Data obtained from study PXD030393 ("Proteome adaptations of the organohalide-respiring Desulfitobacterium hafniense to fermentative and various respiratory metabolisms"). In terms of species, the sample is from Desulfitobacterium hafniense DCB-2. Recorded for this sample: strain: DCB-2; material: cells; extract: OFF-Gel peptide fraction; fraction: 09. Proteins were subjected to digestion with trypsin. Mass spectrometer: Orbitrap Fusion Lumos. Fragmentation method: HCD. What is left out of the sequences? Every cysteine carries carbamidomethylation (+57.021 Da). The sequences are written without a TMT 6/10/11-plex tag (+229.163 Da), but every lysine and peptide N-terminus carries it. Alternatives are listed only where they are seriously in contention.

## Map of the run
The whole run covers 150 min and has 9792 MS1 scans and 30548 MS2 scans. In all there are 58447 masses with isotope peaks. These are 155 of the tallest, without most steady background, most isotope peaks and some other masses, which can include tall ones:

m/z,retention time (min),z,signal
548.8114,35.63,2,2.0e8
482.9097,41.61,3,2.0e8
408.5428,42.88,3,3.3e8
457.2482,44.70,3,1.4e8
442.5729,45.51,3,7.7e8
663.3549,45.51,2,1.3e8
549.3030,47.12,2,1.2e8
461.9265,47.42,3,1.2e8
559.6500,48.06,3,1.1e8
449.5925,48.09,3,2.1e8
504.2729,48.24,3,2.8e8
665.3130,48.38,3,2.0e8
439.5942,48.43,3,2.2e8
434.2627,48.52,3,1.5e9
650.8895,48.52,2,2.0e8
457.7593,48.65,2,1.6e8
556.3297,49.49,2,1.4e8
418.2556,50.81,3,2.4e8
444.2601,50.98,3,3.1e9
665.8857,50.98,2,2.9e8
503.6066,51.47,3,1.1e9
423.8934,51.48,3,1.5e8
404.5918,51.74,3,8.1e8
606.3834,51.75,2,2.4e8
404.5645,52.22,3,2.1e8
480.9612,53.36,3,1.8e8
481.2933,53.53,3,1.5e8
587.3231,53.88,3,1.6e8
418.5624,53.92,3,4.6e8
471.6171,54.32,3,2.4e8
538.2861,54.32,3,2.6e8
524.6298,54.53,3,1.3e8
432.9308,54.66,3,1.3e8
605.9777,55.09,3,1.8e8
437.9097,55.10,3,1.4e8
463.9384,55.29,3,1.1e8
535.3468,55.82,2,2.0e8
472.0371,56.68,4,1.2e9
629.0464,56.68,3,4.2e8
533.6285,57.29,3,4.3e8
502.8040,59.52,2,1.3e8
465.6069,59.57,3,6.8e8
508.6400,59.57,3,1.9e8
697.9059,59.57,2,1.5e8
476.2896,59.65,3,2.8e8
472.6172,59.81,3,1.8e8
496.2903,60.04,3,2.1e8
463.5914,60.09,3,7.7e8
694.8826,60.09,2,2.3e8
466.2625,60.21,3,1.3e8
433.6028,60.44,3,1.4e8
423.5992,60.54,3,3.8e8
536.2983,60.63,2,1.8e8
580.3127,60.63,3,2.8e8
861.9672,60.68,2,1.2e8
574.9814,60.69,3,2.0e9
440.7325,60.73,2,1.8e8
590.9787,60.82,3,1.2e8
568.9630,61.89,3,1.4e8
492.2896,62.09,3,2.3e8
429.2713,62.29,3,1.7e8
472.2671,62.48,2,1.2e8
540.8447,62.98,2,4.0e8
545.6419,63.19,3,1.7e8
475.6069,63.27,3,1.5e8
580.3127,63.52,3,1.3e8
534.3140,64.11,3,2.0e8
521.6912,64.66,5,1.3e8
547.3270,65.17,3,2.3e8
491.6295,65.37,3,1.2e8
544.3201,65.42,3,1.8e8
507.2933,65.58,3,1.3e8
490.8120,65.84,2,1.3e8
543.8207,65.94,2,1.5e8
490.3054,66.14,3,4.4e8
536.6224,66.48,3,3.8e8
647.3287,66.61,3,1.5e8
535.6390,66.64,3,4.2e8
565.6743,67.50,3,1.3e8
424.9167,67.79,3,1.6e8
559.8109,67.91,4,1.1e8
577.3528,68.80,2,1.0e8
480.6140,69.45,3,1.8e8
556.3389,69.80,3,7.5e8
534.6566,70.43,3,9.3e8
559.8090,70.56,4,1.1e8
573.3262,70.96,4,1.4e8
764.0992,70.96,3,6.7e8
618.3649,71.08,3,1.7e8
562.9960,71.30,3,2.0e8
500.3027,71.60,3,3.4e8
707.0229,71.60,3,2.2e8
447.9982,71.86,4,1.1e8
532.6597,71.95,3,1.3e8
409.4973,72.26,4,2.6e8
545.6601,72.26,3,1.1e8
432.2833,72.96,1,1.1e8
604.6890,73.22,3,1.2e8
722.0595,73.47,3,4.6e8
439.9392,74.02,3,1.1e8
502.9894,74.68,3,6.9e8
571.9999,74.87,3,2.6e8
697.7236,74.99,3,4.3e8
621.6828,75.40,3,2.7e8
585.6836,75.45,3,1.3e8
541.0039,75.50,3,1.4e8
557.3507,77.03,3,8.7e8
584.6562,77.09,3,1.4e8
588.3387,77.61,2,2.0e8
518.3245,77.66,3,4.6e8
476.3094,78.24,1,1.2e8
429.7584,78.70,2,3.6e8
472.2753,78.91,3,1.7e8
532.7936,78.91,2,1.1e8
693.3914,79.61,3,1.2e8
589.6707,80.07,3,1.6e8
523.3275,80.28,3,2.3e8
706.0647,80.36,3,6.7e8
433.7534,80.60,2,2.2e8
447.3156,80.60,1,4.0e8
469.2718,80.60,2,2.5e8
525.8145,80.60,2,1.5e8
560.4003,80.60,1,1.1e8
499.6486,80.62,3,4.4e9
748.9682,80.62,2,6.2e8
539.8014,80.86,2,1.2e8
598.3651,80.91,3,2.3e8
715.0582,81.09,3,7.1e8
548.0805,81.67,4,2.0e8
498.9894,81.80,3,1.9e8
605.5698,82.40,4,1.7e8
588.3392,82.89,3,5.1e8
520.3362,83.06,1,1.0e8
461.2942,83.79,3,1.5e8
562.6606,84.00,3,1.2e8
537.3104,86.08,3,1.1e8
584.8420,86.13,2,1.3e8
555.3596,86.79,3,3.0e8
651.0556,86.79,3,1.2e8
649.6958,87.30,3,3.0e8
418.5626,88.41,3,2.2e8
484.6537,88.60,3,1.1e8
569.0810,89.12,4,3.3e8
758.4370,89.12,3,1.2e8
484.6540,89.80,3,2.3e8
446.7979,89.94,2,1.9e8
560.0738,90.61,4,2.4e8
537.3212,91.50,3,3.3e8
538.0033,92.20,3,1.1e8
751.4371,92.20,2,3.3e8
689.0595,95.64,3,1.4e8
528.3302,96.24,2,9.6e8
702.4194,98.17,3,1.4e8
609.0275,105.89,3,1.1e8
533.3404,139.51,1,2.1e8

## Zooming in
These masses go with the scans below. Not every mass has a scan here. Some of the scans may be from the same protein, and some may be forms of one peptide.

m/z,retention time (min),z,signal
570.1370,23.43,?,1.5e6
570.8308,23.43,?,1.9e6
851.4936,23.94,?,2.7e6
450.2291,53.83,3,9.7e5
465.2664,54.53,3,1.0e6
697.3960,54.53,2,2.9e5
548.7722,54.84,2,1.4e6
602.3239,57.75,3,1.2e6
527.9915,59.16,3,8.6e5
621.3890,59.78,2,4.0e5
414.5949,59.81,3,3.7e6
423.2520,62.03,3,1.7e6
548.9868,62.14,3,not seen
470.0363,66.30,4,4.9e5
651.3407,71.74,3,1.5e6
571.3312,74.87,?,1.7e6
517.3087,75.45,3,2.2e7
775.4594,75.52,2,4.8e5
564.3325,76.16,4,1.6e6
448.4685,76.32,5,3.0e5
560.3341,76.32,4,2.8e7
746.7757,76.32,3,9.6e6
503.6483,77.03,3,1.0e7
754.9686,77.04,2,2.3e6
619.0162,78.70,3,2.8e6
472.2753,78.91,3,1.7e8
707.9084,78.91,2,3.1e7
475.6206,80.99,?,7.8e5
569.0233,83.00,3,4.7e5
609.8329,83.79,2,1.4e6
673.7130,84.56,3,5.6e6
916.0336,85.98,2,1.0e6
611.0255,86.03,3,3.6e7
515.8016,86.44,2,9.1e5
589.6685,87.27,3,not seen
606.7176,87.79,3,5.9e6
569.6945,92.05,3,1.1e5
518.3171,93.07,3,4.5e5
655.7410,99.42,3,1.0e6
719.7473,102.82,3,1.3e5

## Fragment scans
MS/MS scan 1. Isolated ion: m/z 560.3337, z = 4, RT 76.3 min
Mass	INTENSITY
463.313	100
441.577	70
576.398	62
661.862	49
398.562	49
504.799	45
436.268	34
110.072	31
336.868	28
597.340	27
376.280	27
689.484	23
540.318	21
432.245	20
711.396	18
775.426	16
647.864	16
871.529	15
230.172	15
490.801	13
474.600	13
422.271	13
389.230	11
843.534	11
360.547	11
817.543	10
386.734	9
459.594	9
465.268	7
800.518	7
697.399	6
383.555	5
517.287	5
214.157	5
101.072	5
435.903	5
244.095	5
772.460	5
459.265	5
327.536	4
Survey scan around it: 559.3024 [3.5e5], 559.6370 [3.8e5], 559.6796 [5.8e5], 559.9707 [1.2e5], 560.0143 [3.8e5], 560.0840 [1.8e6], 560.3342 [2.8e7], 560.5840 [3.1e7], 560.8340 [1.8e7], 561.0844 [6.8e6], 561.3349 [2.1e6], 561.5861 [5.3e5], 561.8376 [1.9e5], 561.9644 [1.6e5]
Call: RGEISVHANEVQILSK (confidence 99%)
Assignments: y1 = 376.280; y2 = 463.313; y3 = 576.398; y4 = 689.484; y5 = 817.543; b5 = 772.460; b5^2+ = 386.734; b6 = 871.529; b6^2+ = 436.268; b7^2+ = 504.799; b7^3+ = 336.868; b8^2+ = 540.318; b8^3+ = 360.547; b9^2+ = 597.340; b9^3+ = 398.562; b10^2+ = 661.862; b10^3+ = 441.577; b11^2+ = 711.396; b11^3+ = 474.600; b12^2+ = 775.426; b12^3+ = 517.287; y5-NH3 = 800.518; a6 = 843.534; int(NE) = 244.095; imm. Q = 101.072; imm. H = 110.072; cleaved tag = 230.172

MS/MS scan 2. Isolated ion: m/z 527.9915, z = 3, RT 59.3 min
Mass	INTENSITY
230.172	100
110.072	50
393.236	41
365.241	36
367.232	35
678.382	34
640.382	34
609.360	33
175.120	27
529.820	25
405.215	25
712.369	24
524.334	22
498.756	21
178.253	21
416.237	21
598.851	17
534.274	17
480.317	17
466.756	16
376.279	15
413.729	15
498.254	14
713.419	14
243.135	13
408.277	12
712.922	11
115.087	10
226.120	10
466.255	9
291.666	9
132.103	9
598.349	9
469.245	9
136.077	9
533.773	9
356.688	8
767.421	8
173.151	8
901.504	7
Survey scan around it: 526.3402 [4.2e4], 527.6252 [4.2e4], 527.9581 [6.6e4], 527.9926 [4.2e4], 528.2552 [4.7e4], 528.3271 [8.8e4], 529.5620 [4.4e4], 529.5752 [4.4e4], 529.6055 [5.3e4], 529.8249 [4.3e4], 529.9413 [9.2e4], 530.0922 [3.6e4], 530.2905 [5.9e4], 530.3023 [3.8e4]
Call: LKDQDHLVR (confidence 65%); else IKDQDHLVR (confidence 30%)
The I/L forms fit the peaks equally well.
Assignments, assuming the first: y1 = 175.120; y4 = 524.334; y6 = 767.421; b3^2+ = 408.277; b5^2+ = 529.820; b6^2+ = 598.349; imm. H = 110.072; cleaved tag = 230.172

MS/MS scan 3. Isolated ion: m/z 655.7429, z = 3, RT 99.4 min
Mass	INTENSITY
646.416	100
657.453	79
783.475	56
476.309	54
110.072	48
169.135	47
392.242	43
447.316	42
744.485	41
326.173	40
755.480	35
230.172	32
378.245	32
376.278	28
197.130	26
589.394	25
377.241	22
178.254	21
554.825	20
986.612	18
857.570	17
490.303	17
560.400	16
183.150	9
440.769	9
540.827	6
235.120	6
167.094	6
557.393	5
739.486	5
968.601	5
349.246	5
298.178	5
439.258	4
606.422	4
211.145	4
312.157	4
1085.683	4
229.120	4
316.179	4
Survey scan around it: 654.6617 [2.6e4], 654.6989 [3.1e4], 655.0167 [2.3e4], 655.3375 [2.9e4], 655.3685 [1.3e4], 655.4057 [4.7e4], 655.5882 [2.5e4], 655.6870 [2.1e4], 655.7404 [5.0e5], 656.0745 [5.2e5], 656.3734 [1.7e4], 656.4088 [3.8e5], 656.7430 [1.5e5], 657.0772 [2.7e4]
Call: FVIGHPVEISPLAK (confidence 99%)
Assignments: y1 = 376.278; y2 = 447.316; y3 = 560.400; y4 = 657.453; y5 = 744.485; y6 = 857.570; y7 = 986.612; y8 = 1085.683; b1 = 377.241; b2 = 476.309; b3 = 589.394; b4 = 646.416; b5 = 783.475; b5^2+ = 392.242; b6^2+ = 440.769; b7^2+ = 490.303; b8^2+ = 554.825; y7-H2O = 968.601; a1 = 349.246; a5 = 755.480; int(PV-CO) = 169.135; int(PL-CO) = 183.150; int(PV) = 197.130; int(PL) = 211.145; int(VE) = 229.120; int(HP) = 235.120; int(ISP) = 298.178; int(PVE) = 326.173; int(PVEI) = 439.258; imm. H = 110.072; cleaved tag = 230.172

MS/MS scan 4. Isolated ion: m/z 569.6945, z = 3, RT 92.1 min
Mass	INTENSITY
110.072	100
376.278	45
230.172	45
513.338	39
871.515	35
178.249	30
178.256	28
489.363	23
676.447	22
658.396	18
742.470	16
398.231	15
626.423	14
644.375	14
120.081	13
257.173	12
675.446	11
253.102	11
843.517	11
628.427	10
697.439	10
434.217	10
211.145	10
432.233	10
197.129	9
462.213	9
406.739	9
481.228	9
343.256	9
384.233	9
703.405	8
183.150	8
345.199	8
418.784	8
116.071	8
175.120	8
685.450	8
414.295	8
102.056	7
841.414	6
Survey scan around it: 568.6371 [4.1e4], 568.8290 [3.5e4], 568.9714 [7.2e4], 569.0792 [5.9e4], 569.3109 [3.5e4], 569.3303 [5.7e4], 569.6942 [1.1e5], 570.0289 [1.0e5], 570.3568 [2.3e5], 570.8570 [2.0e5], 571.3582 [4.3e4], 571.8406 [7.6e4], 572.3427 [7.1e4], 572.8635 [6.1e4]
Call: LALTGGEPLLHK (confidence 99%)
Assignments: y1 = 376.278; y2 = 513.338; y2^2+ = 257.173; y3 = 626.423; y5^2+ = 418.784; b1 = 343.256; b2 = 414.295; b4 = 628.427; b5 = 685.450; b6 = 742.470; b7 = 871.515; a7 = 843.517; int(PL-CO) = 183.150; int(PL) = 211.145; imm. E = 102.056; imm. H = 110.072; cleaved tag = 230.172

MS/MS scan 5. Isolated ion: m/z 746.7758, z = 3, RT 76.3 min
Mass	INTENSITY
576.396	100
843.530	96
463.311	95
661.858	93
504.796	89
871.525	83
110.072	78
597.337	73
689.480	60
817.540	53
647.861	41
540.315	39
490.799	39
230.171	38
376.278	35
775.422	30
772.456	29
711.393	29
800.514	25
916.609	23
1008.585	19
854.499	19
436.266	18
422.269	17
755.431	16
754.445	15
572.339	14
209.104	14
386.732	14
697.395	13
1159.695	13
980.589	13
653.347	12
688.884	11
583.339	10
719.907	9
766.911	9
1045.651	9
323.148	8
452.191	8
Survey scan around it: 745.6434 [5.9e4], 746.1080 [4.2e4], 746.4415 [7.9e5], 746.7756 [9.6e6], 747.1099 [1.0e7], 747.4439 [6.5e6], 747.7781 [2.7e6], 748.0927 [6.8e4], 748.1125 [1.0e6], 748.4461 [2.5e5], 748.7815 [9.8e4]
Same neutral mass as scan 1, at another charge and at about the same time. The peaks in common include scan 1's b10^2+, b11^2+, b12^2+, y1, y2, y3, y4 and y5.
Call: RGEISVHANEVQILSK (confidence 99%)
Assignments: y1 = 376.278; y2 = 463.311; y3 = 576.396; y4 = 689.480; y5 = 817.540; y6 = 916.609; y7 = 1045.651; y8 = 1159.695; b3 = 572.339; b5 = 772.456; b5^2+ = 386.732; b6 = 871.525; b6^2+ = 436.266; b7 = 1008.585; b7^2+ = 504.796; b8^2+ = 540.315; b9^2+ = 597.337; b10^2+ = 661.858; b11^2+ = 711.393; b12^2+ = 775.422; y5-NH3 = 800.514; b5-H2O = 754.445; b5-NH3 = 755.431; b6-NH3 = 854.499; b10-NH3^2+ = 653.347; b12-NH3^2+ = 766.911; a6 = 843.530; a7 = 980.589; int(HA) = 209.104; int(HAN) = 323.148; int(HANE) = 452.191; imm. H = 110.072; cleaved tag = 230.171

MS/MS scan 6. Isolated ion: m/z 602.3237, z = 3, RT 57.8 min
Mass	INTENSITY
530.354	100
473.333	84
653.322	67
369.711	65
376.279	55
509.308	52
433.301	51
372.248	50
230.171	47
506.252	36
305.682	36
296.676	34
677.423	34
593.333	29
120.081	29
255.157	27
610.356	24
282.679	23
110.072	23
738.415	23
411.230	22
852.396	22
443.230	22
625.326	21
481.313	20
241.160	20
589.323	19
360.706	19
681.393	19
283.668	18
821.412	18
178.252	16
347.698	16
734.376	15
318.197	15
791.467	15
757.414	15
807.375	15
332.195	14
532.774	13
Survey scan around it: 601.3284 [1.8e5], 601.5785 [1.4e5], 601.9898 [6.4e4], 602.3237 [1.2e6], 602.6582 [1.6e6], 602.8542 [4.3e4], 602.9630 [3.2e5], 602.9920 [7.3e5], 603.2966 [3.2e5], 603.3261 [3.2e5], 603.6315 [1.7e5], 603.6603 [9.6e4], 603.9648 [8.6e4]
Call: AAHTAGM[Oxidation]ENFGPK (confidence 99%)
Assignments: y1 = 376.279; y2 = 473.333; y3 = 530.354; y4 = 677.423; y5 = 791.467; b2 = 372.248; b3 = 509.308; b3^2+ = 255.157; b4 = 610.356; b4^2+ = 305.682; b5 = 681.393; b6 = 738.415; b6^2+ = 369.711; b7^2+ = 443.230; b4-H2O^2+ = 296.676; b5-H2O^2+ = 332.195; b6-H2O^2+ = 360.706; a3 = 481.313; imm. H = 110.072; imm. F = 120.081; cleaved tag = 230.171

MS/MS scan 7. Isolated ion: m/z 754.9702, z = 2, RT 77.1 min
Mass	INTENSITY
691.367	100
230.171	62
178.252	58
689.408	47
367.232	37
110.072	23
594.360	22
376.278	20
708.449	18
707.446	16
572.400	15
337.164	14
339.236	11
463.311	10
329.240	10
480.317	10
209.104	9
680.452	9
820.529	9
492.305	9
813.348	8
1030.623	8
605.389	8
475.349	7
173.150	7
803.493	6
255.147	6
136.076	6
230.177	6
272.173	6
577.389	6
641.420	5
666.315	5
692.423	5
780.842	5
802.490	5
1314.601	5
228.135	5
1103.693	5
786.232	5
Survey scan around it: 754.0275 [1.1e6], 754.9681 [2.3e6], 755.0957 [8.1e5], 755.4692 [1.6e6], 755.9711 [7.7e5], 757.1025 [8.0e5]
Call: HINIIPESK (confidence 99%)
Assignments: y1 = 376.278; y2 = 463.311; y4 = 689.408; y5 = 802.490; b1 = 367.232; b2 = 480.317; b3 = 594.360; b4 = 707.446; b5 = 820.529; a1 = 339.236; imm. H = 110.072; cleaved tag = 230.171

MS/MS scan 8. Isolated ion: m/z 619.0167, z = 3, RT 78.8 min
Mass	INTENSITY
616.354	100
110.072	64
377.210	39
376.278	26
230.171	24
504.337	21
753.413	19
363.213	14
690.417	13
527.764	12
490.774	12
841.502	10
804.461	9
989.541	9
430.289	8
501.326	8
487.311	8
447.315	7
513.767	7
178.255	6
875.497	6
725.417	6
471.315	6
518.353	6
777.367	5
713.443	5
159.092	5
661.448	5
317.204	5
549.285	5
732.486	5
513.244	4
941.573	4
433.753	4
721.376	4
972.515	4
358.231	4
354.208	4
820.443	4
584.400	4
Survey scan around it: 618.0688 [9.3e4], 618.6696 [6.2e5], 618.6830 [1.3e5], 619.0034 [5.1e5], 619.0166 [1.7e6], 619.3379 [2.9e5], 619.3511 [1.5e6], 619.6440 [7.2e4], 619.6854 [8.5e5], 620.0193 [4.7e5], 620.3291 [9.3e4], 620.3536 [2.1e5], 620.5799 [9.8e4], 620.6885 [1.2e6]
Call: SLADHINANWQK (confidence 99%)
Assignments: y1 = 376.278; y2 = 504.337; y3 = 690.417; y4 = 804.461; y5 = 875.497; y6 = 989.541; b1 = 317.204; b2 = 430.289; b3 = 501.326; b4 = 616.354; b5 = 753.413; b5^2+ = 377.210; b6^2+ = 433.753; b7^2+ = 490.774; y2-NH3 = 487.311; y6-NH3 = 972.515; a5 = 725.417; imm. H = 110.072; imm. W = 159.092; cleaved tag = 230.171

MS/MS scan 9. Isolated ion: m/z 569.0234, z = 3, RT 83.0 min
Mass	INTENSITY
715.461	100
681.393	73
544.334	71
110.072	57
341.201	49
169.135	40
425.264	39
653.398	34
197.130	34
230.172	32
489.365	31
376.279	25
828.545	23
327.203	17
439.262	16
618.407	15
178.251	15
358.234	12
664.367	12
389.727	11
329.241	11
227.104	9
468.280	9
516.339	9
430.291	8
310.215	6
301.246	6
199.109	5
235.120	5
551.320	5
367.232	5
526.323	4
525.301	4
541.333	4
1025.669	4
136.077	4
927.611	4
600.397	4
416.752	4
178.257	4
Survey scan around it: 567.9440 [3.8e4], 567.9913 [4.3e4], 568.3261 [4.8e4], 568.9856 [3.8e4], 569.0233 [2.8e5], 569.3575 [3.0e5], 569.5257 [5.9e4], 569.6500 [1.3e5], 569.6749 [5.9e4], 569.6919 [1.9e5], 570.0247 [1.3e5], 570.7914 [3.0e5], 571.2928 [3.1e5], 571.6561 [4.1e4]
Call: VTNHPVLPELK (confidence 99%)
Assignments: y1 = 376.279; y2 = 489.365; y3 = 618.407; y4 = 715.461; y4^2+ = 358.234; y5 = 828.545; y6 = 927.611; b1 = 329.241; b2 = 430.291; b3 = 544.334; b4 = 681.393; b4^2+ = 341.201; b5^2+ = 389.727; b6^2+ = 439.262; y3-H2O = 600.397; b3-H2O = 526.323; b4-NH3 = 664.367; a1 = 301.246; a3 = 516.339; a4 = 653.398; int(PV-CO) = 169.135; int(PV) = 197.130; int(PE-CO) = 199.109; int(PE) = 227.104; int(HP) = 235.120; int(PVL) = 310.215; imm. H = 110.072; cleaved tag = 230.172

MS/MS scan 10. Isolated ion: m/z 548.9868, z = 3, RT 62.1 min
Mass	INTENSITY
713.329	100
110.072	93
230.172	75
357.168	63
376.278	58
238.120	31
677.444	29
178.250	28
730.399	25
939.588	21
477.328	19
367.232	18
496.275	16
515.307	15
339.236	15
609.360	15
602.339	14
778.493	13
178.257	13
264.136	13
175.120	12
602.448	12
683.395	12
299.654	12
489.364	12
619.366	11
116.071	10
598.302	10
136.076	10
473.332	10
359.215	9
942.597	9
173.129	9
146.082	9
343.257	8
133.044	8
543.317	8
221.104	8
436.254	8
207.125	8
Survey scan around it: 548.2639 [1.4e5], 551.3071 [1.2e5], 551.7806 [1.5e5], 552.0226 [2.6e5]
Call: DGLSQHTSITK (confidence 99%)
Assignments: y1 = 376.278; y2 = 477.328; y4 = 677.444; y5 = 778.493; b3 = 515.307; b4 = 602.339; b5 = 730.399; p-NH3^3+ = 543.317; imm. H = 110.072; cleaved tag = 230.172

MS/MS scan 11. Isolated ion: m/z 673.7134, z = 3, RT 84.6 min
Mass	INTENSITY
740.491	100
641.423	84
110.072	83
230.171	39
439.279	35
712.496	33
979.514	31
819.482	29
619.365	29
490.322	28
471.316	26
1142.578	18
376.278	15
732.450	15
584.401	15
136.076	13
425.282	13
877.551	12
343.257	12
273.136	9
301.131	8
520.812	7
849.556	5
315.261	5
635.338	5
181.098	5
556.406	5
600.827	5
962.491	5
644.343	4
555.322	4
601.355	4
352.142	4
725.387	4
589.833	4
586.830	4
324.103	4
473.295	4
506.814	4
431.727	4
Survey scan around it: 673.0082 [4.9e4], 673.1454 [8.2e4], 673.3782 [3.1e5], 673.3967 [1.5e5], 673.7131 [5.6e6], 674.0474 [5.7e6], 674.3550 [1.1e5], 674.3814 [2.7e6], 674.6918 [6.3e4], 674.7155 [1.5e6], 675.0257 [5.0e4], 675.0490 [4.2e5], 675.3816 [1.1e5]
Call: LQLGVHYCSLENK (confidence 99%)
Assignments: y1 = 376.278; y2 = 490.322; y3 = 619.365; y4 = 732.450; y5 = 819.482; y6 = 979.514; y7 = 1142.578; b1 = 343.257; b2 = 471.316; b3 = 584.401; b4 = 641.423; b5 = 740.491; b6 = 877.551; b6^2+ = 439.279; b7^2+ = 520.812; b8^2+ = 600.827; b9^2+ = 644.343; y2-NH3 = 473.295; y3-H2O = 601.355; y6-NH3 = 962.491; b9-H2O^2+ = 635.338; a1 = 315.261; a3 = 556.406; a5 = 712.496; a6 = 849.556; int(HY-CO) = 273.136; int(HY) = 301.131; int(YC) = 324.103; imm. H = 110.072; imm. Y = 136.076; cleaved tag = 230.171

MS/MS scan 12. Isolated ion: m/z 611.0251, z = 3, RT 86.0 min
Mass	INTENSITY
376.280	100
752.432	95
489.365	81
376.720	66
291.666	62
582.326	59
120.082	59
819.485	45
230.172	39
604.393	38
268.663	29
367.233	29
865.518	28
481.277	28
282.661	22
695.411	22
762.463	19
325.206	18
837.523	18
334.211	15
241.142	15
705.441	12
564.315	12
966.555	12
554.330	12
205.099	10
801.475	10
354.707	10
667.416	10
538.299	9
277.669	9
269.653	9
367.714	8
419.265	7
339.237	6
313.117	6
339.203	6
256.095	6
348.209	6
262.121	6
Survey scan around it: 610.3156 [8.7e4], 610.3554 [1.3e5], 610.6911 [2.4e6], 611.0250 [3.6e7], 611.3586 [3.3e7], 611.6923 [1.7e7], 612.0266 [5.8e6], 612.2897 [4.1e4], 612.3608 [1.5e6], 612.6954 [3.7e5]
Call: HNTIGLFGGTDIK (confidence 99%)
Assignments: y1 = 376.280; y2 = 489.365; y3 = 604.393; y4 = 705.441; y5 = 762.463; y6 = 819.485; y7 = 966.555; b1 = 367.233; b2 = 481.277; b2^2+ = 241.142; b3 = 582.326; b3^2+ = 291.666; b4 = 695.411; b4^2+ = 348.209; b5 = 752.432; b5^2+ = 376.720; b6 = 865.518; y6-H2O = 801.475; b3-H2O = 564.315; b3-H2O^2+ = 282.661; b4-H2O^2+ = 339.203; b5-H2O^2+ = 367.714; a1 = 339.237; a3 = 554.330; a4 = 667.416; a6 = 837.523; int(FG) = 205.099; int(FGG) = 262.121; imm. F = 120.082; cleaved tag = 230.172

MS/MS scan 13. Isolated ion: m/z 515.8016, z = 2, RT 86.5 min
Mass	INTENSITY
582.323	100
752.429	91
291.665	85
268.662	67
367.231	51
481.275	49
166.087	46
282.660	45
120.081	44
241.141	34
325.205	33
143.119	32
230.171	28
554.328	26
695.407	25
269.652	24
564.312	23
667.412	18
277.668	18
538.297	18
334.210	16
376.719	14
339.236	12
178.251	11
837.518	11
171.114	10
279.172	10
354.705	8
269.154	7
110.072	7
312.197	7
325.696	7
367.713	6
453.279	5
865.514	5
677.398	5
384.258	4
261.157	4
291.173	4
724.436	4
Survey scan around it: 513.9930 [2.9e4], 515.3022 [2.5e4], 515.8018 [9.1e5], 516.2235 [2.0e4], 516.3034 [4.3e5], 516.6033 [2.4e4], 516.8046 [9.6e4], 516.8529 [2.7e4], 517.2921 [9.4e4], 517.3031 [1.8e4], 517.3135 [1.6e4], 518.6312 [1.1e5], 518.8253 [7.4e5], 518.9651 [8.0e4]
Compared with scan 12, the neutral mass is about 800.46 Da lighter. The peaks in common include scan 12's b1, b2, b3, b4, b5, b5^2+ and b6. Shifted by that mass: scan 12's y7 to 166.087 (y1 here).
Call: HNTIGLF (confidence 99%)
Assignments: y1 = 166.087; y2 = 279.172; b1 = 367.231; b2 = 481.275; b3 = 582.323; b4 = 695.407; b5 = 752.429; b5^2+ = 376.719; b6 = 865.514; b3-H2O = 564.312; b4-H2O = 677.398; b5-H2O^2+ = 367.713; a1 = 339.236; a2 = 453.279; a3 = 554.328; a4 = 667.412; a5 = 724.436; a6 = 837.518; int(IG-CO) = 143.119; int(IG) = 171.114; imm. H = 110.072; imm. F = 120.081; cleaved tag = 230.171

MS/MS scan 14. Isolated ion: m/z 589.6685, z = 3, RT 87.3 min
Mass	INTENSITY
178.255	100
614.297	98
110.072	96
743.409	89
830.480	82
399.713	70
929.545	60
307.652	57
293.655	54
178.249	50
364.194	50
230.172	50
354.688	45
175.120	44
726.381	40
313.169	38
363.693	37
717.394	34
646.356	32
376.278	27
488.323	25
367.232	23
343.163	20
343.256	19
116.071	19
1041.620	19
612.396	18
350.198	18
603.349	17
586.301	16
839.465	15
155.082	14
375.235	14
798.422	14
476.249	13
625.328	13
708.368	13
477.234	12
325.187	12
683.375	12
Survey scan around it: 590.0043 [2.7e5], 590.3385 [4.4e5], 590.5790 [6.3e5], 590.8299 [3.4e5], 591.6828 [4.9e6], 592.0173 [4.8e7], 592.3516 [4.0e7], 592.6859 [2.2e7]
Call: CSHIALLPGLTAER (confidence 99%)
Assignments: y1 = 175.120; y4 = 476.249; y6 = 646.356; y7 = 743.409; b2 = 477.234; b3 = 614.297; b3^2+ = 307.652; b4^2+ = 364.194; b5 = 798.422; b5^2+ = 399.713; y7-NH3 = 726.381; y7-NH3^2+ = 363.693; y8-NH3 = 839.465; a3 = 586.301; int(PG) = 155.082; imm. H = 110.072; cleaved tag = 230.172

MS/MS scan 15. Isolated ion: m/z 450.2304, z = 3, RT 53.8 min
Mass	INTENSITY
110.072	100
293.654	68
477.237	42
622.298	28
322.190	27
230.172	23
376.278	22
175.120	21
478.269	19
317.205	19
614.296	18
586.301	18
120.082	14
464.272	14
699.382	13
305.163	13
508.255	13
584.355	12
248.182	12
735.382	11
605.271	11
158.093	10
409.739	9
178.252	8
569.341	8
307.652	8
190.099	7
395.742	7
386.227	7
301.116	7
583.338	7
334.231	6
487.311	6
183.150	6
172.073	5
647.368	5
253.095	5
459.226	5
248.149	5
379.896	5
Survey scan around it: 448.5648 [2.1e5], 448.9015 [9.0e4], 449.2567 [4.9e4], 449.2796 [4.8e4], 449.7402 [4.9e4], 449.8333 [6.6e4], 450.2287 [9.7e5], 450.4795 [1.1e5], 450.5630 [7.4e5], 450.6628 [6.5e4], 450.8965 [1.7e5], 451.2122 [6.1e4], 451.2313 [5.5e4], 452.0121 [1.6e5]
Call: SCHLNGEFR (confidence 99%)
Assignments: y1 = 175.120; y2 = 322.190; y4 = 508.255; y5 = 622.298; y6 = 735.382; b1 = 317.205; b2 = 477.237; b3 = 614.296; b3^2+ = 307.652; y1-NH3 = 158.093; y2-NH3 = 305.163; y5-NH3 = 605.271; b2-H2O = 459.226; a3 = 586.301; int(NG) = 172.073; int(NGE) = 301.116; imm. H = 110.072; imm. F = 120.082; cleaved tag = 230.172

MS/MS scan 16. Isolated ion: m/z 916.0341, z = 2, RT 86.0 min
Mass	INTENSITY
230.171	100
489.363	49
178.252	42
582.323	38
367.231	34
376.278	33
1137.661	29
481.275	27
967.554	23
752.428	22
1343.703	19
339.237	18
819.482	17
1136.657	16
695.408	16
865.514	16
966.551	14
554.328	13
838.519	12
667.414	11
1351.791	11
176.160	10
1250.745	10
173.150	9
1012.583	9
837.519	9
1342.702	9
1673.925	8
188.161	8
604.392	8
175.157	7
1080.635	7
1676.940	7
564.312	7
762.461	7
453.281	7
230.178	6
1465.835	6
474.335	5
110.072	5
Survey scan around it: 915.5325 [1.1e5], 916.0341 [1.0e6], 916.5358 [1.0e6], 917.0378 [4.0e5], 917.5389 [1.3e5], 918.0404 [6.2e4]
Same neutral mass as scan 12, in a different charge state and at about the same time. Shared peaks include that scan's b5, b6, y1, y2, y3, y5, y6 and y7.
Call: HNTIGLFGGTDIK (confidence 99%)
Assignments: y1 = 376.278; y2 = 489.363; y3 = 604.392; y5 = 762.461; y6 = 819.482; y7 = 966.551; y9 = 1136.657; b1 = 367.231; b2 = 481.275; b3 = 582.323; b4 = 695.408; b5 = 752.428; b6 = 865.514; b7 = 1012.583; b11 = 1342.702; b3-H2O = 564.312; a1 = 339.237; a2 = 453.281; a3 = 554.328; a4 = 667.414; a6 = 837.519; imm. H = 110.072; cleaved tag = 230.171

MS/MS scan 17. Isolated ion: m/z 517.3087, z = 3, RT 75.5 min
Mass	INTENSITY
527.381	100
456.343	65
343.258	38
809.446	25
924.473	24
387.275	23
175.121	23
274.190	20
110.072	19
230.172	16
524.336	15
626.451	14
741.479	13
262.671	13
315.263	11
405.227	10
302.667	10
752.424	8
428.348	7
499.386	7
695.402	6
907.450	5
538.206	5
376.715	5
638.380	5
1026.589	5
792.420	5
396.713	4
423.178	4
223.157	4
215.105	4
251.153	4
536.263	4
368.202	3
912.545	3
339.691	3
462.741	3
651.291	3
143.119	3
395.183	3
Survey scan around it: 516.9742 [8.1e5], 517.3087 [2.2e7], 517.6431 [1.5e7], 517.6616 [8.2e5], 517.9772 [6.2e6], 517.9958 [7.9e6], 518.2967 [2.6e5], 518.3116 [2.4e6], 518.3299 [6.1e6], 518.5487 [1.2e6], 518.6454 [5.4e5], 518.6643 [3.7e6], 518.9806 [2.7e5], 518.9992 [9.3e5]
Call: LIAVDGGGNHIVR (confidence 99%)
Assignments: y1 = 175.121; y2 = 274.190; y3 = 387.275; y4 = 524.336; y4^2+ = 262.671; y5 = 638.380; y6 = 695.402; y7 = 752.424; y7^2+ = 376.715; y8 = 809.446; y8^2+ = 405.227; y9 = 924.473; y9^2+ = 462.741; b1 = 343.258; b2 = 456.343; b3 = 527.381; b4 = 626.451; b5 = 741.479; b8 = 912.545; b9 = 1026.589; y6-NH3^2+ = 339.691; y7-NH3^2+ = 368.202; y8-NH3 = 792.420; y8-NH3^2+ = 396.713; y9-NH3 = 907.450; a1 = 315.263; a2 = 428.348; a3 = 499.386; int(VD) = 215.105; int(HI-CO) = 223.157; int(HI) = 251.153; imm. H = 110.072; cleaved tag = 230.172

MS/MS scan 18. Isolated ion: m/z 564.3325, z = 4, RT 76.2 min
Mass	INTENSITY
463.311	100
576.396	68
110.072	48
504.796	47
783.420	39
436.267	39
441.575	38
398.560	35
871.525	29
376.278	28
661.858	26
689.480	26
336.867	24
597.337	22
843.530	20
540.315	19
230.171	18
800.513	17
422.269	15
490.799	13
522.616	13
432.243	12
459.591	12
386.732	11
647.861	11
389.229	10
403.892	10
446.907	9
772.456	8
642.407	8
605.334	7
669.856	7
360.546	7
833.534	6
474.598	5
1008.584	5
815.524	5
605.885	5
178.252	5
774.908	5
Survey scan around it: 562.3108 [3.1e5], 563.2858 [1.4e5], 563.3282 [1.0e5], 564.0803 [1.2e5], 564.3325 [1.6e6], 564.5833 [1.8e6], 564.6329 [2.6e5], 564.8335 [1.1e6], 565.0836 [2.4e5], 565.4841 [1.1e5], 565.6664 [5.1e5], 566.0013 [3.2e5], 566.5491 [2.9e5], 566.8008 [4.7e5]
Call: none found

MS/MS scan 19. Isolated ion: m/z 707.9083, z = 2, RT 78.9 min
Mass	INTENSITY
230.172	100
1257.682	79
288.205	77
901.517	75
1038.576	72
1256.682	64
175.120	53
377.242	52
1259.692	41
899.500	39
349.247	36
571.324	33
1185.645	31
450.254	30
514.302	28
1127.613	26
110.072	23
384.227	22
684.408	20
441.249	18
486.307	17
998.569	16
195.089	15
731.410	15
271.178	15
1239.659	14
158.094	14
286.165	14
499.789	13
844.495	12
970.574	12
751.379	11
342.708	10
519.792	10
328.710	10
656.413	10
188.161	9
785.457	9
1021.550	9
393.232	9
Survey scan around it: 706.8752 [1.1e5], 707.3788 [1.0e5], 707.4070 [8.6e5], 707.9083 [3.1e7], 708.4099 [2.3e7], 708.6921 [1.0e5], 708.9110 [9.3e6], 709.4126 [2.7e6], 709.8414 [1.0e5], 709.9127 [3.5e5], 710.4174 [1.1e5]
Call: FHGLTNVELR (confidence 99%)
Assignments: y1 = 175.120; y2 = 288.205; y6 = 731.410; y7 = 844.495; y8 = 901.517; y9 = 1038.576; y9^2+ = 519.792; b1 = 377.242; b2 = 514.302; b3 = 571.324; b4 = 684.408; b5 = 785.457; b5^2+ = 393.232; b6 = 899.500; b6^2+ = 450.254; b7 = 998.569; b7^2+ = 499.789; b8 = 1127.613; y1-NH3 = 158.094; y2-NH3 = 271.178; y9-NH3 = 1021.550; b5-H2O^2+ = 384.227; b6-H2O^2+ = 441.249; a1 = 349.247; a2 = 486.307; a4 = 656.413; a7 = 970.574; int(HG) = 195.089; imm. H = 110.072; cleaved tag = 230.172

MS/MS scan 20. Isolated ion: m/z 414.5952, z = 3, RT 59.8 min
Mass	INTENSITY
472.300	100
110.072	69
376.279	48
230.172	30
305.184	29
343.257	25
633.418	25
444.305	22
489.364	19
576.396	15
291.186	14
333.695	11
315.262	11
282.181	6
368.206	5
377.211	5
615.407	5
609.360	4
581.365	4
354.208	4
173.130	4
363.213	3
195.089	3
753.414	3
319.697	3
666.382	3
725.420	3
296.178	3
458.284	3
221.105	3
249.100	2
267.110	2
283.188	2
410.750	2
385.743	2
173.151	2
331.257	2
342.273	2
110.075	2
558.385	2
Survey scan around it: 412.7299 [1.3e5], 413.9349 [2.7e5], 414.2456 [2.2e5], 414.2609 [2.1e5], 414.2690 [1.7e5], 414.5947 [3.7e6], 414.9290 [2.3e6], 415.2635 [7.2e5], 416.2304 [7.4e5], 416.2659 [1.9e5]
Call: LEHGSIK (confidence 99%)
Assignments: y1 = 376.279; y2 = 489.364; y3 = 576.396; y4 = 633.418; y5^2+ = 385.743; b1 = 343.257; b2 = 472.300; b3 = 609.360; b3^2+ = 305.184; b4 = 666.382; b4^2+ = 333.695; b5 = 753.414; b5^2+ = 377.211; y3-H2O = 558.385; y4-H2O = 615.407; b3-H2O^2+ = 296.178; b5-H2O^2+ = 368.206; a1 = 315.262; a2 = 444.305; a3 = 581.365; a5 = 725.420; int(HG) = 195.089; int(EH-H2O) = 249.100; int(EH) = 267.110; imm. H = 110.072; cleaved tag = 230.172

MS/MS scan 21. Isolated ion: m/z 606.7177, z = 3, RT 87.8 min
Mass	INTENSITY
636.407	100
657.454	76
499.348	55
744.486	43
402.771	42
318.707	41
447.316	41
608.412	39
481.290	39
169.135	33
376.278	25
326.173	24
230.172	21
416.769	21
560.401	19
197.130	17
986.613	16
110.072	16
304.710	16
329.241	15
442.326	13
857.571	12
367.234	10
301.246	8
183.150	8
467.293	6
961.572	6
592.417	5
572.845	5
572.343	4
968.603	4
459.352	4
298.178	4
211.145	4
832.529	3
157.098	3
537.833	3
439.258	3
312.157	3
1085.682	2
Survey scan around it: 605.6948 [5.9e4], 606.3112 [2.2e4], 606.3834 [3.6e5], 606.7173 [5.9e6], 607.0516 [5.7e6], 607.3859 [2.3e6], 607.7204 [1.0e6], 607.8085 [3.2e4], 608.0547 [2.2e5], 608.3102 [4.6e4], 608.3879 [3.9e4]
Compared with scan 3, the neutral mass is about 147.08 Da lighter. Recurring here: scan 3's y1, y2, y3, y4, y5, y6, y7 and y8. Shifted by that mass, divided by the ion's charge: scan 3's b2 to 329.241 (b1 here), b3 to 442.326 (b2 here), b4 to 499.348 (b3 here), b5 to 636.407 (b4 here), b5^2+ to 318.707 (b4^2+ here).
Call: VIGHPVEISPLAK (confidence 99%)
Assignments: y1 = 376.278; y2 = 447.316; y3 = 560.401; y4 = 657.454; y5 = 744.486; y6 = 857.571; y7 = 986.613; y8 = 1085.682; b1 = 329.241; b2 = 442.326; b3 = 499.348; b4 = 636.407; b4^2+ = 318.707; b5^2+ = 367.234; b6 = 832.529; b6^2+ = 416.769; b7 = 961.572; b7^2+ = 481.290; b8^2+ = 537.833; y7-H2O = 968.603; b9-H2O^2+ = 572.343; a1 = 301.246; a4 = 608.412; int(PV-CO) = 169.135; int(PL-CO) = 183.150; int(PV) = 197.130; int(PL) = 211.145; int(ISP) = 298.178; int(PVE) = 326.173; int(PVEI) = 439.258; imm. H = 110.072; cleaved tag = 230.172; b9-H2O^2+ iso1 = 572.845

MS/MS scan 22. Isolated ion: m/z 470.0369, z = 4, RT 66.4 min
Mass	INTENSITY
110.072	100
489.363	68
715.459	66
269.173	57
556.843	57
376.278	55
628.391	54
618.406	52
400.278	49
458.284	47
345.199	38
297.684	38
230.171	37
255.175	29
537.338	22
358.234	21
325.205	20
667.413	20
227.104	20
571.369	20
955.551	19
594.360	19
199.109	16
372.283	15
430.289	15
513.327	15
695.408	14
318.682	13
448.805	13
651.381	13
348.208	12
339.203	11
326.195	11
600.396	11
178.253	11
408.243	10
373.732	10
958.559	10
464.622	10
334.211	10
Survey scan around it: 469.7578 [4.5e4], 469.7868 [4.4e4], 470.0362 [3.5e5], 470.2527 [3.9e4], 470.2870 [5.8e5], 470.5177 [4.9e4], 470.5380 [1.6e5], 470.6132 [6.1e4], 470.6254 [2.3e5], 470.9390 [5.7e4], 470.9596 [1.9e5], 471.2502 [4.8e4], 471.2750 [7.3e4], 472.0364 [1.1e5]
Call: DLIGHSEYKK (confidence 99%)
Assignments: y1 = 376.278; y3^2+ = 448.805; y4^2+ = 513.327; y5^2+ = 556.843; b1 = 345.199; b2 = 458.284; b3 = 571.369; b4 = 628.391; a2 = 430.289; a4 = 600.396; imm. H = 110.072; cleaved tag = 230.171

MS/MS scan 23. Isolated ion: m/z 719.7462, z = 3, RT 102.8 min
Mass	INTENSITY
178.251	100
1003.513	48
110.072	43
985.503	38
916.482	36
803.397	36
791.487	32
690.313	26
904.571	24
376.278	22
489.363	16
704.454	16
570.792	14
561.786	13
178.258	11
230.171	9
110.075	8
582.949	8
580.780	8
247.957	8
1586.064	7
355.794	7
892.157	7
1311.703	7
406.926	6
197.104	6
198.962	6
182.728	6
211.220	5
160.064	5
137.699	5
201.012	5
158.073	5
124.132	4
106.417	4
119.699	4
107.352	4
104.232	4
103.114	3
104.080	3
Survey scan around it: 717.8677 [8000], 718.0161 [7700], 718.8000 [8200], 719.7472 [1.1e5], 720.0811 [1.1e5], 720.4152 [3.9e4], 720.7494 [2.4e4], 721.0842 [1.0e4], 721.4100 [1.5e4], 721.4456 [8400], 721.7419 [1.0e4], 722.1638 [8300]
Call: NGCELLSHIISSQIK (confidence 99%)
Assignments: y1 = 376.278; y2 = 489.363; y4 = 704.454; y5 = 791.487; y6 = 904.571; b4 = 690.313; b5 = 803.397; b6 = 916.482; b7 = 1003.513; b8^2+ = 570.792; b7-H2O = 985.503; b8-H2O^2+ = 561.786; imm. H = 110.072; cleaved tag = 230.171

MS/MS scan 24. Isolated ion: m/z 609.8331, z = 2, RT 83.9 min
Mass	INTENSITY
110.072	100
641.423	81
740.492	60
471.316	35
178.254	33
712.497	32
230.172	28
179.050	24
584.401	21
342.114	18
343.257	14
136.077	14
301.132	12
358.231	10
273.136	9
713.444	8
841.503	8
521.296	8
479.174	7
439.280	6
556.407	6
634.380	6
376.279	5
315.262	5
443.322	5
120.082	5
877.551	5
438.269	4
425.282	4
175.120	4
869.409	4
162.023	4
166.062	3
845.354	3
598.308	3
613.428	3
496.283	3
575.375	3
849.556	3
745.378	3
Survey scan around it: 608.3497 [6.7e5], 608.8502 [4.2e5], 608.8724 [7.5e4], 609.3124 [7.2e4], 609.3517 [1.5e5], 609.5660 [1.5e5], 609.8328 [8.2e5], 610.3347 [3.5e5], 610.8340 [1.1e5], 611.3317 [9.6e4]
Relative to scan 11, the neutral mass is about 800.47 Da lighter. Shared peaks include that scan's b1, b2, b3, b4, b5, b6 and b6^2+. Moved by the same mass: scan 11's y6 to 179.050 (y1 here), y7 to 342.114 (y2 here).
Call: LQLGVHYC (confidence 99%)
Assignments: y1 = 179.050; y2 = 342.114; y3 = 479.174; b1 = 343.257; b2 = 471.316; b3 = 584.401; b4 = 641.423; b5 = 740.492; b6 = 877.551; b6^2+ = 439.280; a1 = 315.262; a2 = 443.322; a3 = 556.407; a4 = 613.428; a5 = 712.497; a6 = 849.556; int(HY-CO) = 273.136; int(HY) = 301.132; imm. H = 110.072; imm. Y = 136.077; cleaved tag = 230.172

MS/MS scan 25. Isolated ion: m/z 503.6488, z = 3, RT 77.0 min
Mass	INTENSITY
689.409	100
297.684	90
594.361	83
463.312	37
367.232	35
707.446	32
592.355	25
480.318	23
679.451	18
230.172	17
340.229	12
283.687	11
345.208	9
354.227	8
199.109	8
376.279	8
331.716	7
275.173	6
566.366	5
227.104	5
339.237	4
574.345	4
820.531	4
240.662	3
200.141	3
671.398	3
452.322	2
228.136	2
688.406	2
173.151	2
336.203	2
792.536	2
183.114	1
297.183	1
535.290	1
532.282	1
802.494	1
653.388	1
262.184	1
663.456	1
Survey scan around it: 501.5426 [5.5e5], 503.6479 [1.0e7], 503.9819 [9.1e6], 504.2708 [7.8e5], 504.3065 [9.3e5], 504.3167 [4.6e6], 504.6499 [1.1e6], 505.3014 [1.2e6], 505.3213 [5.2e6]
Same neutral mass as scan 7, at another charge and at about the same time. The peaks in common include that scan's b2, b3, b4, b5, y1, y2, y4 and y5.
Call: HINIIPESK (confidence 99%)
Assignments: y1 = 376.279; y2 = 463.312; y3 = 592.355; y4 = 689.409; y4^2+ = 345.208; y5 = 802.494; b1 = 367.232; b2 = 480.318; b2^2+ = 240.662; b3 = 594.361; b3^2+ = 297.684; b4 = 707.446; b4^2+ = 354.227; b5 = 820.531; y3-H2O = 574.345; y4-H2O = 671.398; y4-H2O^2+ = 336.203; a1 = 339.237; a2 = 452.322; a3 = 566.366; a4 = 679.451; a5 = 792.536; int(PE-CO) = 199.109; int(IN-CO) = 200.141; int(PE) = 227.104; int(IN) = 228.136; cleaved tag = 230.172

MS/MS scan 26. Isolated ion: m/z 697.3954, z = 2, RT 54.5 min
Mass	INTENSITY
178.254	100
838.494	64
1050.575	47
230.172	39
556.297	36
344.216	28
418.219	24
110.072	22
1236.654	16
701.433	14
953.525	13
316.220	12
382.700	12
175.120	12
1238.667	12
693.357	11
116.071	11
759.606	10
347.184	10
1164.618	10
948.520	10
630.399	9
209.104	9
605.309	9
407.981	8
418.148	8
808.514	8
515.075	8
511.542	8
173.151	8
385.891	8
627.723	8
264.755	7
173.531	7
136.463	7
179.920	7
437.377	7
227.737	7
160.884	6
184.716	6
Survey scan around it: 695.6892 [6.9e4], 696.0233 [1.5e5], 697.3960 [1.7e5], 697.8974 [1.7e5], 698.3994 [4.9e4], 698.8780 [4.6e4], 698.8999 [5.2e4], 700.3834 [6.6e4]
Call: NPN[Deamidated]HAAIAVTR (confidence 99%)
Assignments: y1 = 175.120; y6 = 630.399; y7 = 701.433; y8 = 838.494; y9 = 953.525; y10 = 1050.575; b1 = 344.216; b3 = 556.297; b4 = 693.357; b5^2+ = 382.700; b6^2+ = 418.219; b7 = 948.520; a1 = 316.220; int(HA) = 209.104; int(PN[Deamidated]HAAI) = 605.309; imm. H = 110.072; cleaved tag = 230.172

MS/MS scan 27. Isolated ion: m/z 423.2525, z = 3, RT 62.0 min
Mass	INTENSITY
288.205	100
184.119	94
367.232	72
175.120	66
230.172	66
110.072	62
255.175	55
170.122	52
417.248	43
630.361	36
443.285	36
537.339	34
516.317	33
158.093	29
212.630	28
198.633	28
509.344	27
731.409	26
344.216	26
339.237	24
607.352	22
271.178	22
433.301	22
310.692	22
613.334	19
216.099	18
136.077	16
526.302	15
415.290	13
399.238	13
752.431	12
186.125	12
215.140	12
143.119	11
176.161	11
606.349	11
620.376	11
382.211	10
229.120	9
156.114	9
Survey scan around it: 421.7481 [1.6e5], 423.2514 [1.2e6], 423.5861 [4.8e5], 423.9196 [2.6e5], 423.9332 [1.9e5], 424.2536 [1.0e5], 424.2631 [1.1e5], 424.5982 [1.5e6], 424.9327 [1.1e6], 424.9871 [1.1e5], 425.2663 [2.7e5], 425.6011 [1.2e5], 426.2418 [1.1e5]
Against scan 19, this peptide measures about 147.07 Da lighter. The peaks in common include that scan's y1, y2 and y6. Moved by the same mass: that scan's b2 to 367.232 (b1 here), b4 to 537.339 (b3 here), b6 to 752.431 (b5 here).
Call: HGLTNVELR (confidence 99%)
Assignments: y1 = 175.120; y2 = 288.205; y3 = 417.248; y4 = 516.317; y5 = 630.361; y6 = 731.409; b1 = 367.232; b1^2+ = 184.119; b2^2+ = 212.630; b3 = 537.339; b5 = 752.431; y1-NH3 = 158.093; y2-NH3 = 271.178; y3-H2O = 399.238; y5-NH3 = 613.334; b4-H2O = 620.376; b4-H2O^2+ = 310.692; a1 = 339.237; a3 = 509.344; int(LT) = 215.140; int(TN) = 216.099; int(VE) = 229.120; imm. H = 110.072; cleaved tag = 230.172

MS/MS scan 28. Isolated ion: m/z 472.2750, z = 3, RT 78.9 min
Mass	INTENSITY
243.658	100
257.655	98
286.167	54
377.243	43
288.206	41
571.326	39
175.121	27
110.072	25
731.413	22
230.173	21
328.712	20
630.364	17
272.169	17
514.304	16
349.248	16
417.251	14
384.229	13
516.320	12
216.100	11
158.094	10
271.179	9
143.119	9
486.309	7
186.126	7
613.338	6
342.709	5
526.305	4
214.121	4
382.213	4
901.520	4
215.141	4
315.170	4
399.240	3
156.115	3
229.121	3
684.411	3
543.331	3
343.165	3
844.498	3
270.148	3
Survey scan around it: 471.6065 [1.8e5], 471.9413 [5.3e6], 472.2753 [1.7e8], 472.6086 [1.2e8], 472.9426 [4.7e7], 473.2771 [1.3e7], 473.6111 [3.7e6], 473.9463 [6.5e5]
The same neutral mass as scan 19, in a different charge state and at about the same time. Recurring here: scan 19's b2, b3, b4, y1, y2, y6, y7 and y8.
Call: FHGLTNVELR (confidence 99%)
Assignments: y1 = 175.121; y2 = 288.206; y3 = 417.251; y4 = 516.320; y5 = 630.364; y6 = 731.413; y7 = 844.498; y8 = 901.520; b1 = 377.243; b2 = 514.304; b2^2+ = 257.655; b3 = 571.326; b3^2+ = 286.167; b4 = 684.411; b4^2+ = 342.709; y1-NH3 = 158.094; y2-NH3 = 271.179; y3-H2O = 399.240; y5-NH3 = 613.338; b5-H2O^2+ = 384.229; a1 = 349.248; a2 = 486.309; a3 = 543.331; int(NV-CO) = 186.126; int(NV) = 214.121; int(LT) = 215.141; int(TN) = 216.100; int(VE) = 229.121; int(TNV) = 315.170; int(NVE) = 343.165; imm. H = 110.072; cleaved tag = 230.173

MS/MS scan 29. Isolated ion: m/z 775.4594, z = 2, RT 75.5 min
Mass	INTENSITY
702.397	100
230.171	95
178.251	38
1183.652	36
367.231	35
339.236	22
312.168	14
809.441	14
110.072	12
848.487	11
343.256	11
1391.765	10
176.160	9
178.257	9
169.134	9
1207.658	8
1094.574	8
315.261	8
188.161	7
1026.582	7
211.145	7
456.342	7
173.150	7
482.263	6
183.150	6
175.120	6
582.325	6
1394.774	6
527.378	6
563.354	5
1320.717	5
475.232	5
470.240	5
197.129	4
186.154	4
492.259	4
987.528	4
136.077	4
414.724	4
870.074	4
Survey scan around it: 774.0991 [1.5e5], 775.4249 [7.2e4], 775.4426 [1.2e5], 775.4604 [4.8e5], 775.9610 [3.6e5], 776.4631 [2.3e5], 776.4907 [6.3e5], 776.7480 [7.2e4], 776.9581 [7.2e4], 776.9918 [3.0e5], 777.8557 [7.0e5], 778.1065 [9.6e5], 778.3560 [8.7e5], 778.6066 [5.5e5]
The same neutral mass as scan 17, at another charge and at about the same time. Recurring here: that scan's b1, b2, b3, b9, y1 and y8.
Call: LIAVDGGGNHIVR (confidence 99%)
Assignments: y1 = 175.120; y8 = 809.441; y11 = 1094.574; y12 = 1207.658; b1 = 343.256; b2 = 456.342; b3 = 527.378; b9 = 1026.582; b10^2+ = 582.325; a1 = 315.261; imm. H = 110.072; cleaved tag = 230.171
Likely interfering peptide: HPVLGDPLYGPR [z=2] - y4 = 492.259; b3 = 563.354; y6 = 702.397; b6 = 848.487; y9 = 987.528; y11 = 1183.652

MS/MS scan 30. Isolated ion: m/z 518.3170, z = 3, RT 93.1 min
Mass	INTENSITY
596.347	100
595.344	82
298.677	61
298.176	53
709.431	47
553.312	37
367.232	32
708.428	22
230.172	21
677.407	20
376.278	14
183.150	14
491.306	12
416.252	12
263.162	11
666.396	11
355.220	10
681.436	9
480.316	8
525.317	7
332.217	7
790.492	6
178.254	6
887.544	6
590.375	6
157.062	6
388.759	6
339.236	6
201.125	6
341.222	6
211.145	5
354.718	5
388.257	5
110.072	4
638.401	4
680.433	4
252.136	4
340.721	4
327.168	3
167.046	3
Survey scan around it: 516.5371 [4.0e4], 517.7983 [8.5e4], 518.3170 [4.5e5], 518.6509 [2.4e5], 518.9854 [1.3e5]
Call: WHIPLSVDK (confidence 99%)
Assignments: y1 = 376.278; y2 = 491.306; y3 = 590.375; y4 = 677.407; y5 = 790.492; y6 = 887.544; b1 = 416.252; b2 = 553.312; b3 = 666.396; a1 = 388.257; a2 = 525.317; a3 = 638.401; int(PLS) = 298.176; imm. H = 110.072; cleaved tag = 230.172

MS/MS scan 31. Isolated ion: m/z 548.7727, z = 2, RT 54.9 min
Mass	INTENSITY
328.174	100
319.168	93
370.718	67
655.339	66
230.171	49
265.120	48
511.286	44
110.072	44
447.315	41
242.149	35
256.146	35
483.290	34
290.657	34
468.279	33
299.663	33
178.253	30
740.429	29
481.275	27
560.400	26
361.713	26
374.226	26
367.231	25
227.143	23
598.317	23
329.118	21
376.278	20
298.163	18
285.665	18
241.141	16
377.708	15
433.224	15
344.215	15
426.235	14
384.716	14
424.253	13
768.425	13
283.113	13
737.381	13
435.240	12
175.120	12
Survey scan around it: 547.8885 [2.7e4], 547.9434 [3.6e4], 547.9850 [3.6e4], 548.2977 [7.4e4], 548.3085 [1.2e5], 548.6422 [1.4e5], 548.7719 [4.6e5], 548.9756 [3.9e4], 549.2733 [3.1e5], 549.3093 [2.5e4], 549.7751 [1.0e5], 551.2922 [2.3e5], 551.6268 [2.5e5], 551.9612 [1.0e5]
Call: unassigned

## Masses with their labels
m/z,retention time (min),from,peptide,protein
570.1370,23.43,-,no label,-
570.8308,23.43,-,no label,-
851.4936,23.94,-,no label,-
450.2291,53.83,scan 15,SCHLNGEFR,REase associating with pPIWI RE domain-containing protein (B8FVS4)
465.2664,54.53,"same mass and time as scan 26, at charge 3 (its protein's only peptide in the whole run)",NPN[Deamidated]HAAIAVTR,htpX (rests on one peptide)
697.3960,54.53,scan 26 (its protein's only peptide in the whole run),NPN[Deamidated]HAAIAVTR,htpX (rests on one peptide)
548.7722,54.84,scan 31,no label,-
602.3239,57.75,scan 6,AAHTAGM[Oxidation]ENFGPK,Peptidase C45 acyl-coenzyme A:6-aminopenicillanic acid acyl-transferase (B8FSY1)
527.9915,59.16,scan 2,LKDQDHLVR (I or L uncertain),Transposase IS1634 family protein (B8FNX6)
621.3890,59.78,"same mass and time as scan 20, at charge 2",LEHGSIK,Transposase IS1634 family protein (B8FNX6)
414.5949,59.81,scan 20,LEHGSIK,Transposase IS1634 family protein (B8FNX6)
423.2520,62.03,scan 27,HGLTNVELR,lysS
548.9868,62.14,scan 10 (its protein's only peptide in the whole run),DGLSQHTSITK,"Putative serine protein kinase, PrkA (B8FYV6) (rests on one peptide)"
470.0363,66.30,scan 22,DLIGHSEYKK,Transposase IS1634 family protein (B8FNX6)
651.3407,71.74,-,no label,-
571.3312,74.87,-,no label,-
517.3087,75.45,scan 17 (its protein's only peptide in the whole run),LIAVDGGGNHIVR,Thiamine diphosphokinase (B8FS69) (rests on one peptide)
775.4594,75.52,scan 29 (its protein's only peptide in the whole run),LIAVDGGGNHIVR,Thiamine diphosphokinase (B8FS69) (rests on one peptide)
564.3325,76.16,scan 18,no label,-
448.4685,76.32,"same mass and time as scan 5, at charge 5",RGEISVHANEVQILSK,lysS
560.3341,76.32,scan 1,RGEISVHANEVQILSK,lysS
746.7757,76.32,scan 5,RGEISVHANEVQILSK,lysS
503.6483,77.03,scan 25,HINIIPESK,REase associating with pPIWI RE domain-containing protein (B8FVS4)
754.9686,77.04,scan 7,HINIIPESK,REase associating with pPIWI RE domain-containing protein (B8FVS4)
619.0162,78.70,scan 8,SLADHINANWQK,REase associating with pPIWI RE domain-containing protein (B8FVS4)
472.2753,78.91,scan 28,FHGLTNVELR,lysS
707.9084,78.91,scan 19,FHGLTNVELR,lysS
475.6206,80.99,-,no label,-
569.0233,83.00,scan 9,VTNHPVLPELK,Peptidase C45 acyl-coenzyme A:6-aminopenicillanic acid acyl-transferase (B8FSY1)
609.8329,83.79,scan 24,LQLGVHYC,Radical SAM domain protein (B8FYM5)
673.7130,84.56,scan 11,LQLGVHYCSLENK,Radical SAM domain protein (B8FYM5)
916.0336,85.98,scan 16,HNTIGLFGGTDIK,Uncharacterized protein (B8FYG5)
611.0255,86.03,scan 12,HNTIGLFGGTDIK,Uncharacterized protein (B8FYG5)
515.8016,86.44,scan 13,HNTIGLF,Uncharacterized protein (B8FYG5)
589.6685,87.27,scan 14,CSHIALLPGLTAER,Peptidase C45 acyl-coenzyme A:6-aminopenicillanic acid acyl-transferase (B8FSY1)
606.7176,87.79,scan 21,VIGHPVEISPLAK,lysS
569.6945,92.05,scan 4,LALTGGEPLLHK,Radical SAM domain protein (B8FYM5)
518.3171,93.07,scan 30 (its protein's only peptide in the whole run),WHIPLSVDK,Uncharacterized protein (B8FY89) (rests on one peptide)
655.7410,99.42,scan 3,FVIGHPVEISPLAK,lysS
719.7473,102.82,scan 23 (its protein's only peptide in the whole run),NGCELLSHIISSQIK,tsaD (rests on one peptide)

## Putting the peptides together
- Scans 1, 3, 5, 19, 21, 27 and 28: 5 peptides of Lysine--tRNA ligase (lysS, B8FZE8). These scans cover residues 115-130, 139-148 and 370-383 of its 488 residues.
- Scans 2, 20 and 22: 3 peptides of Transposase IS1634 family protein (Dhaf_1448, B8FNX6). These scans cover residues 357-373 and 493-501 of its 532 residues.
- Scans 4, 11 and 24: 3 peptides of Radical SAM domain protein (Dhaf_2925, B8FYM5). These scans cover residues 141-152 and 315-327 of its 440 residues.
- Scans 6, 9 and 14: 3 peptides of Peptidase C45 acyl-coenzyme A:6-aminopenicillanic acid acyl-transferase (Dhaf_3984, B8FSY1). These scans cover residues 34-46, 92-105 and 248-258 of its 372 residues.
- Scans 7, 8, 15 and 25: 3 peptides of REase associating with pPIWI RE domain-containing protein (Dhaf_0645, B8FVS4). These scans cover residues 203-211, 288-299 and 334-342 of its 354 residues.
- Scans 12, 13 and 16: 2 peptides of Uncharacterized protein (Dhaf_0992, B8FYG5). These scans cover residues 253-265 of its 533 residues.